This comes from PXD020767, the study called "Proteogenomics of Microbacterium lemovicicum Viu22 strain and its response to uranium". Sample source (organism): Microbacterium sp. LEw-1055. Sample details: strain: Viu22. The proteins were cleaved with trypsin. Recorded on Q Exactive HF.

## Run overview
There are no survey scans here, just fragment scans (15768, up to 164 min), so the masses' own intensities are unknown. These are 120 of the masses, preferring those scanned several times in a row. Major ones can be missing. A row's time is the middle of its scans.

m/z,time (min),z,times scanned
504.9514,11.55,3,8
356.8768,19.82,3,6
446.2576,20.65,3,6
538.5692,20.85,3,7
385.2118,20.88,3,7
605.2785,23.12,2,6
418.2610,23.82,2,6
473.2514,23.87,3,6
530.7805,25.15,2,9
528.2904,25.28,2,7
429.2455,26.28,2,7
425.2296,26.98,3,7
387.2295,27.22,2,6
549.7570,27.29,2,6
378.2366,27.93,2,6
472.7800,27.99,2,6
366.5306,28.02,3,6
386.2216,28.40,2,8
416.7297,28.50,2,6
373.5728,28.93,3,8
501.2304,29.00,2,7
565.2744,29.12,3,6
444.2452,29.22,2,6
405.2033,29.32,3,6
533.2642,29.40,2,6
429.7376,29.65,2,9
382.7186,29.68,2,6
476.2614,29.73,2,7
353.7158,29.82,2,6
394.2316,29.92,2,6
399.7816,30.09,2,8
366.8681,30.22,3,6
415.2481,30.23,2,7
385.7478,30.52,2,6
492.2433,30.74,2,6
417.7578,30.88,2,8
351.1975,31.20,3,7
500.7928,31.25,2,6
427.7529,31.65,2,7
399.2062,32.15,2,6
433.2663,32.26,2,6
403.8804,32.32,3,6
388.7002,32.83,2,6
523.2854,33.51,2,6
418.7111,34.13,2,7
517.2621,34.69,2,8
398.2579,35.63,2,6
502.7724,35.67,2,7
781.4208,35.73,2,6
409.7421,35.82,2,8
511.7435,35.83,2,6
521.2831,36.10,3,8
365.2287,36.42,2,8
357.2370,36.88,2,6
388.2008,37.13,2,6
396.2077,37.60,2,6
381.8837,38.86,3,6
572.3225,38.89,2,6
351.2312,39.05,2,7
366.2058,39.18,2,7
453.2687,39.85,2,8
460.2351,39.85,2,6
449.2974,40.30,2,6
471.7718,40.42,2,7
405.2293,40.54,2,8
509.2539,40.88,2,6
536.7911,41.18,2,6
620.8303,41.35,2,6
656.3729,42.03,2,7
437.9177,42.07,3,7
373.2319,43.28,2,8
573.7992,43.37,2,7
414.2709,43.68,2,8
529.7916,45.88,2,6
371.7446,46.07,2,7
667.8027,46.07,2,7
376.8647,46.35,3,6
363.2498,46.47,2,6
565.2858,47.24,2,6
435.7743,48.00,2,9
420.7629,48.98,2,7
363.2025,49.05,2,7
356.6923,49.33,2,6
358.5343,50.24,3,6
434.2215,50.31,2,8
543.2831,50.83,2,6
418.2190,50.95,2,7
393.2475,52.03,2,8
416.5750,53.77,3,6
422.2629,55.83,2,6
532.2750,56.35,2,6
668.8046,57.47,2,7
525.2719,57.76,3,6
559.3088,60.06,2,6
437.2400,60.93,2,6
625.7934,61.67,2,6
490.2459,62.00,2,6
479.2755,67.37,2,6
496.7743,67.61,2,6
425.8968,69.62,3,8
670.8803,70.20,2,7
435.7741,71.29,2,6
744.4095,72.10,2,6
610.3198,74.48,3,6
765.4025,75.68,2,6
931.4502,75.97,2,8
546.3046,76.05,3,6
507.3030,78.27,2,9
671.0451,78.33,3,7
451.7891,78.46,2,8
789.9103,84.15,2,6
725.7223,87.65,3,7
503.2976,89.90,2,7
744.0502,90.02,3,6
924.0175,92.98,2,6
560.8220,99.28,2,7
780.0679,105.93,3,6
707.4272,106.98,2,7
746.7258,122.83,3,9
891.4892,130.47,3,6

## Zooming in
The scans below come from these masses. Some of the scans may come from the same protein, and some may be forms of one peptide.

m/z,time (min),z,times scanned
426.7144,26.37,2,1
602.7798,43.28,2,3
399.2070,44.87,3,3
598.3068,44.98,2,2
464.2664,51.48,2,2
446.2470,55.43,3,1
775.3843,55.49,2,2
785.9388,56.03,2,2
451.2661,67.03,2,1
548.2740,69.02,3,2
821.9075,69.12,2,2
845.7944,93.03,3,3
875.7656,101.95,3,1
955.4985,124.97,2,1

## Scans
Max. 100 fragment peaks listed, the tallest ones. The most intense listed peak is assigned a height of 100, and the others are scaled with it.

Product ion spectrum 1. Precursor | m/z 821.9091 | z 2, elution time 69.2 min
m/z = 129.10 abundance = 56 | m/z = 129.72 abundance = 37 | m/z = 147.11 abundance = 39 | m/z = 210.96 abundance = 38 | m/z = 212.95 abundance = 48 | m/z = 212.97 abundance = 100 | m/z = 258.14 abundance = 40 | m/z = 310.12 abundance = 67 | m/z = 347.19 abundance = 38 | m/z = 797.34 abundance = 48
Possible identities: {"HGDLTEGSPFAAIAEK": 0.90}
Annotation:
129.10	y1-18
147.11	y1
258.14	y2-18
310.12	b3
347.19	y3
797.34	b8

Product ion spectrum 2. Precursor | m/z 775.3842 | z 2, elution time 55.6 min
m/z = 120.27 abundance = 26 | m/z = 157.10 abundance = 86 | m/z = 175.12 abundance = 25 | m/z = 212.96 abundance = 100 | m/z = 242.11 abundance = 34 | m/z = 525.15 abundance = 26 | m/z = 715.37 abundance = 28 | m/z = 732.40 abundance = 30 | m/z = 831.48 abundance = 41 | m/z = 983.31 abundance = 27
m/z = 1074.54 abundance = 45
Possible identities: {"SPGSFGADVAVGTTQR": 0.90}
Annotation:
157.10	a2
175.12	y1
242.11	b3
715.37	y7-17
732.40	y7
1074.54	y11

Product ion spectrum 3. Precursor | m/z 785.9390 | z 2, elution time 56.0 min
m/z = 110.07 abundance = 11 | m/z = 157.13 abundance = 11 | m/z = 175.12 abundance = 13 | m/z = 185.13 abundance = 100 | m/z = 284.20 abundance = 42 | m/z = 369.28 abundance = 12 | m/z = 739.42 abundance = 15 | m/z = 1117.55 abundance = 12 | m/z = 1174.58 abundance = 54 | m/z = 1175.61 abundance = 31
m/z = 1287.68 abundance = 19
Possible identities: {"IAVIGGTGYAGSHIVR": 0.90}
Annotation:
110.07	H immonium
157.13	a2
175.12	y1
185.13	b2
284.20	b3
739.42	y7
1117.55	y11
1174.58	y12
1287.68	y13

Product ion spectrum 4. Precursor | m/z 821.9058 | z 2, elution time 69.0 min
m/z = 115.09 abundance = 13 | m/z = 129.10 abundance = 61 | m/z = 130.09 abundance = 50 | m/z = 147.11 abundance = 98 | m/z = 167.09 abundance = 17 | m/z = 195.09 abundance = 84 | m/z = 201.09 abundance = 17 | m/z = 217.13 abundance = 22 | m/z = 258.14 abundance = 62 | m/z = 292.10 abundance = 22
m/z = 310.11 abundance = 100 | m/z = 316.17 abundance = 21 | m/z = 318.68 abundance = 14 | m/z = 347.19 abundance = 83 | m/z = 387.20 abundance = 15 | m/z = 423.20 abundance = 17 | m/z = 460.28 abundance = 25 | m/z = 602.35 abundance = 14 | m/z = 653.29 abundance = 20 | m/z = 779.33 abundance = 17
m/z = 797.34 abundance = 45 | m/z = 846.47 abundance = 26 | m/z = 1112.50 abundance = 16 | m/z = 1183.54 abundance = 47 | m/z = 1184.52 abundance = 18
The same precursor as scan 1 and at about the same time. The peaks in common include that scan's b3, b8, y1 and y3.
Possible identities: {"HGDLTEGSPFAAIAEK": 0.99}
Annotation:
129.10	y1-18
130.09	y1-17
147.11	y1
167.09	a2
195.09	b2
201.09	internal AE
258.14	y2-18
292.10	b3-18
310.11	b3
316.17	internal PFA
347.19	y3
387.20	internal PFAA
423.20	b4
460.28	y4
602.35	y6
653.29	b6
779.33	b8-18
797.34	b8
846.47	y8
1112.50	b11
1183.54	b12

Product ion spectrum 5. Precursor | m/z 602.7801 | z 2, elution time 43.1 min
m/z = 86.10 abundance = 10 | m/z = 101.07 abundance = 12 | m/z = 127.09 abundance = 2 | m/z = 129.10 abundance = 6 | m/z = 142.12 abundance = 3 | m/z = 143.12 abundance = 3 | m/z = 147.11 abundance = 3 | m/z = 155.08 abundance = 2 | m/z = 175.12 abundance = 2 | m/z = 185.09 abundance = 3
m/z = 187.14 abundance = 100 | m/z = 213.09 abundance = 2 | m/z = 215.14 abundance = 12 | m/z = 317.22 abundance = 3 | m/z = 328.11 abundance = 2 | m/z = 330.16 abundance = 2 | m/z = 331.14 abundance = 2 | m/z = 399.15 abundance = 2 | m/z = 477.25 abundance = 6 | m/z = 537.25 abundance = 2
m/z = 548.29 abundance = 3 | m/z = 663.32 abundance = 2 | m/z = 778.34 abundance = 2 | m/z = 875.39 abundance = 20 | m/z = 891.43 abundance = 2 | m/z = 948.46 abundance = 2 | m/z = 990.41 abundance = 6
Possible identities: {"TIDPDDAC(cam)GLK": 0.99}
Annotation:
86.10	L/I immonium
129.10	y1-18
147.11	y1
185.09	internal DP-28
187.14	a2
213.09	internal DP
215.14	b2
317.22	y3
328.11	internal DPD
330.16	b3
331.14	internal C(cam)GL
399.15	internal PDDA
477.25	y4
548.29	y5
663.32	y6
778.34	y7
875.39	y8
990.41	y9

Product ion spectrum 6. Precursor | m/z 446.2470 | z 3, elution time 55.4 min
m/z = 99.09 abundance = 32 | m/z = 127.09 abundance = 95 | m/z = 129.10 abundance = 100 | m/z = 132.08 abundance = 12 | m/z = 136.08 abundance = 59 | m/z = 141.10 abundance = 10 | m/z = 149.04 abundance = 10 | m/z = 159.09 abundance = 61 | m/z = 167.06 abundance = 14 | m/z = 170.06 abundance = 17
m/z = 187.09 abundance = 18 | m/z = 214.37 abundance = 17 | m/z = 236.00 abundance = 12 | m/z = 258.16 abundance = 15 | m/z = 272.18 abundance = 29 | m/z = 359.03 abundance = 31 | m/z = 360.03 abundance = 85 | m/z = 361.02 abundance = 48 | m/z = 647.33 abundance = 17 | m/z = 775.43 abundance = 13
Possible identities: {"WWPARLGTPPR": 0.60, "something else": 0.40}
Annotation:
159.09	W immonium
272.18	y2

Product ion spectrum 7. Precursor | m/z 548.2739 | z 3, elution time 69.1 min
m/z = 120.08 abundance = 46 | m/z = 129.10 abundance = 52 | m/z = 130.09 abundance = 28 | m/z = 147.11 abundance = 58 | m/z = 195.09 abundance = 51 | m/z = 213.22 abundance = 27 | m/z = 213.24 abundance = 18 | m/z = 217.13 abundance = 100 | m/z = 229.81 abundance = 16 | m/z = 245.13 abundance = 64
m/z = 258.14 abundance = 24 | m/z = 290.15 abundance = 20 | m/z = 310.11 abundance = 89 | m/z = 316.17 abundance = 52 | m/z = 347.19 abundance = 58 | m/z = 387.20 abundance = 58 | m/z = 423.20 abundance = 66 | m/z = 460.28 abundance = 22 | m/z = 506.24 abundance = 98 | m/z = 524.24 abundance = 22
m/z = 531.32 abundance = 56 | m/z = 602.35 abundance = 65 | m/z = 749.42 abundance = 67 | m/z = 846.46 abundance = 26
The same neutral mass as scan 4, at another charge and at about the same time. Recurring here: that scan's b2, b3, b4, y1, y3, y4, y6 and y8.
Possible identities: {"HGDLTEGSPFAAIAEK": 0.99}
Annotation:
120.08	F immonium
129.10	y1-18
130.09	y1-17
147.11	y1
195.09	b2
217.13	internal PF-28
245.13	internal PF
258.14	y2-18
290.15	internal FAA
310.11	b3
316.17	internal PFA
347.19	y3
387.20	internal PFAA
423.20	b4
460.28	y4
506.24	b5-18
524.24	b5
531.32	y5
602.35	y6
749.42	y7
846.46	y8

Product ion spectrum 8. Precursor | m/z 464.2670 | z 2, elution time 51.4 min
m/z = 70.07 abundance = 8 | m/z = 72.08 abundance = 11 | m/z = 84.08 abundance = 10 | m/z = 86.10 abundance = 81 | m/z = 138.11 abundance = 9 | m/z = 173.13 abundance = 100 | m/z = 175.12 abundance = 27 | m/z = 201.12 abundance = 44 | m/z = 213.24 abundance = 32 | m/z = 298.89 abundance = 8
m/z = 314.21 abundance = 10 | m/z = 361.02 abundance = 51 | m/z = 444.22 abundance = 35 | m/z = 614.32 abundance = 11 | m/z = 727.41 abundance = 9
Possible identities: {"SILAVGPDR": 0.99}
From: Orotidine 5'-phosphate decarboxylase (pyrF, A0A2T7WEA9, Microbacterium testaceum)
Annotation:
70.07	P immonium
72.08	V immonium
86.10	L/I immonium
173.13	a2
175.12	y1
201.12	b2
314.21	b3
444.22	y4
614.32	y6
727.41	y7

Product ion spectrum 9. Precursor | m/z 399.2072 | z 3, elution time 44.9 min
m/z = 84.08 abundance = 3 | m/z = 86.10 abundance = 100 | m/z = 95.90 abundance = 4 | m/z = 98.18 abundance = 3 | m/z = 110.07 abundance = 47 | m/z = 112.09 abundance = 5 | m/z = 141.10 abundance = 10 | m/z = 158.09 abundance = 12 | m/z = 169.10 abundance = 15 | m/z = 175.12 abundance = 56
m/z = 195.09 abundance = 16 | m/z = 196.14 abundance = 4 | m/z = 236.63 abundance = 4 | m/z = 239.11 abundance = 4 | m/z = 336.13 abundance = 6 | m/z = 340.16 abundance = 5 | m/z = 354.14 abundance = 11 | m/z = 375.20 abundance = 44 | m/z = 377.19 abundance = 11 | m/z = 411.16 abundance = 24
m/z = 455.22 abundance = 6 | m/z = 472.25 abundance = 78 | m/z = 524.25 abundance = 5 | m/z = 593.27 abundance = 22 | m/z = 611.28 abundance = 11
Possible identities: {"DTHGLSLPAER": 0.99}
From: Phosphoglucomutase, alpha-D-glucose phosphate-specific (DC432_05495, A0A2T7WSI5, Microbacterium testaceum)
Annotation:
86.10	L/I immonium
110.07	H immonium
112.09	R-17 immonium
141.10	internal PA-28
158.09	y1-17
169.10	internal PA
175.12	y1
195.09	internal HG
236.63	y4^2+
239.11	internal TH
336.13	b3-18
354.14	b3
375.20	y3
411.16	b4
455.22	y4-17
472.25	y4
524.25	b5
593.27	b6-18
611.28	b6

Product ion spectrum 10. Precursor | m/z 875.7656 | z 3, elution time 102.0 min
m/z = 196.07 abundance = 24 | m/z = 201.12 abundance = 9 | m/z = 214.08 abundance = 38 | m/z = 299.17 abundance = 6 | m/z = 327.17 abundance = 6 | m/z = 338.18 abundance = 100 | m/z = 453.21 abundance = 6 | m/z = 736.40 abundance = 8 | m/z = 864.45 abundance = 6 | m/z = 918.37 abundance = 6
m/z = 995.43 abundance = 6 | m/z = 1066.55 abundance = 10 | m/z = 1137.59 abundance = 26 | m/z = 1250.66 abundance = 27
Possible identities: {"GSSLSTSFNEDHILATTQAIVDYR": 0.90}
From: Phosphoglucomutase, alpha-D-glucose phosphate-specific (DC432_05495, A0A2T7WSI5, Microbacterium testaceum)
Annotation:
201.12	internal SL
214.08	b3-18
327.17	b4-18
338.18	y2
453.21	y3
736.40	y6
864.45	y7
1066.55	y9
1137.59	y10
1250.66	y11

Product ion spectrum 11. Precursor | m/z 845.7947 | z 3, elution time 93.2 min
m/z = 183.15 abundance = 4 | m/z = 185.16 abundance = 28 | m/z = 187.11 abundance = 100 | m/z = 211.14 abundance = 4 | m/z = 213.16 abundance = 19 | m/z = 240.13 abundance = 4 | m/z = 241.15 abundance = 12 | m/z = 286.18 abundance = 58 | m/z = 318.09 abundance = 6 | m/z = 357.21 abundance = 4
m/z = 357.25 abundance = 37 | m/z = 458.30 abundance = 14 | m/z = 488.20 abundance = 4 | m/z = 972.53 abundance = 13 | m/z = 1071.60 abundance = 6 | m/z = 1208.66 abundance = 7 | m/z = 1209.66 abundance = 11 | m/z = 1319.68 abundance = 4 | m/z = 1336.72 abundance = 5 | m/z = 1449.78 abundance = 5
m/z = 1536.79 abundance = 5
Possible identities: {"SVVIASDDVLSIQHVAADGTVTPLK": 0.90}
Annotation:
183.15	internal PL-28
185.16	internal VI-28
187.11	b2
211.14	internal PL
213.16	internal VI
286.18	b3
318.09	internal SDD
357.25	y3
458.30	y4
972.53	y10
1071.60	y11
1208.66	y12
1319.68	y13-17
1336.72	y13

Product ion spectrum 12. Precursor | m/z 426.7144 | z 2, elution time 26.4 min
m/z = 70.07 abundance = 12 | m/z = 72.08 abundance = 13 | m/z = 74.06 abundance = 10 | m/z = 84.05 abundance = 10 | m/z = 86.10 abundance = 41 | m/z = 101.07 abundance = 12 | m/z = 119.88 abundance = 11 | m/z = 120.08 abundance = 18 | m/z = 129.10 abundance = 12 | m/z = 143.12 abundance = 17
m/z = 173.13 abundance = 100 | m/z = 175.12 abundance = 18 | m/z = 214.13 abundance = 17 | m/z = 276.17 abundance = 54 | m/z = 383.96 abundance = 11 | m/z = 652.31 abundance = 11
Possible identities: {"TVFNDTR": 0.90}
Annotation:
72.08	V immonium
74.06	a1
120.08	F immonium
173.13	a2
175.12	y1
276.17	y2
652.31	y5

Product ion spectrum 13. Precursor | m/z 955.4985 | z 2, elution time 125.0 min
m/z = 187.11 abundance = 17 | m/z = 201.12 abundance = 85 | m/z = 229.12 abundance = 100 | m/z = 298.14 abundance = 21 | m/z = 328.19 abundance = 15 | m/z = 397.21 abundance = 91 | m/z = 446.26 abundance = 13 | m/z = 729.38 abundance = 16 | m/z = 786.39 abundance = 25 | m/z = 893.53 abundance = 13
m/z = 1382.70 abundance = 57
Possible identities: {"DLVSIPAEWLGPADLADK": 0.90}
Annotation:
187.11	internal VS
201.12	a2
229.12	b2
298.14	internal PAE
328.19	b3
397.21	b4-18
446.26	y4
729.38	y7
786.39	y8
1382.70	y13

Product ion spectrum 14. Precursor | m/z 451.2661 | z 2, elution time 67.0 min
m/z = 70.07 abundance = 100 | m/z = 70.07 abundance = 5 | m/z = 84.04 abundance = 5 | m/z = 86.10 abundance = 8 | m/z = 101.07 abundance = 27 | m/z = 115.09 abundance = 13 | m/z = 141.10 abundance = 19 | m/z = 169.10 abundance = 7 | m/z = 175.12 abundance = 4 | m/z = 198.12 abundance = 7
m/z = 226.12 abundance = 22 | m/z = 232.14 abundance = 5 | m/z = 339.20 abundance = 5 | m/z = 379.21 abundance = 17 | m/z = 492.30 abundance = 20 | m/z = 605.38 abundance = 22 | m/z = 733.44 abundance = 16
Possible identities: {"APQLLFGR": 0.99}
Annotation:
70.07	P immonium
84.04	Q-17 immonium
86.10	L/I immonium
101.07	Q immonium
141.10	a2
169.10	b2
175.12	y1
198.12	internal PQ-28
226.12	internal PQ
232.14	y2
339.20	internal PQL
379.21	y3
492.30	y4
605.38	y5
733.44	y6

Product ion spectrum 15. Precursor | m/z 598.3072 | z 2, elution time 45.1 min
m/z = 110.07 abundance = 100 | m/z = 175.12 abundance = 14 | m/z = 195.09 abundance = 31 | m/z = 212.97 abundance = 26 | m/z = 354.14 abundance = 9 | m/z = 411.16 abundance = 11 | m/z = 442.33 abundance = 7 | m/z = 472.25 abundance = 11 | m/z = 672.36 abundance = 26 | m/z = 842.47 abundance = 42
The same neutral mass as scan 9, at another charge and at about the same time. The peaks in common include scan 9's b3, b4, y1 and y4.
Possible identities: {"DTHGLSLPAER": 0.99}
From: Phosphoglucomutase, alpha-D-glucose phosphate-specific (DC432_05495, A0A2T7WSI5, Microbacterium testaceum)
Annotation:
110.07	H immonium
175.12	y1
195.09	internal HG
354.14	b3
411.16	b4
472.25	y4
672.36	y6
842.47	y8

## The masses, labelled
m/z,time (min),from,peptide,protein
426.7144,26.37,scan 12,TVFNDTR,-
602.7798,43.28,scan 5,TIDPDDAC(cam)GLK,-
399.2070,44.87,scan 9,DTHGLSLPAER,"Phosphoglucomutase, alpha-D-glucose phosphate-specific (A0A2T7WSI5)"
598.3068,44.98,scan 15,DTHGLSLPAER,"Phosphoglucomutase, alpha-D-glucose phosphate-specific (A0A2T7WSI5)"
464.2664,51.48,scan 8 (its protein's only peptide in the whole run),SILAVGPDR,pyrF (rests on one peptide)
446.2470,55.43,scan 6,WWPARLGTPPR (uncertain),-
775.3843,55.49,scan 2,SPGSFGADVAVGTTQR,-
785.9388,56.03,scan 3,IAVIGGTGYAGSHIVR,-
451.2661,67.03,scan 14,APQLLFGR,-
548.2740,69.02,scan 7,HGDLTEGSPFAAIAEK,-
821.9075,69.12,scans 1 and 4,HGDLTEGSPFAAIAEK,-
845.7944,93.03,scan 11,SVVIASDDVLSIQHVAADGTVTPLK,-
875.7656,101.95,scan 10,GSSLSTSFNEDHILATTQAIVDYR,"Phosphoglucomutase, alpha-D-glucose phosphate-specific (A0A2T7WSI5)"
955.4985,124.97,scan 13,DLVSIPAEWLGPADLADK,-

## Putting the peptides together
- Scans 9, 10 and 15: 2 peptides of Phosphoglucomutase, alpha-D-glucose phosphate-specific (DC432_05495, A0A2T7WSI5, Microbacterium testaceum). These scans cover residues 47-70 and 84-94 of its 548 residues.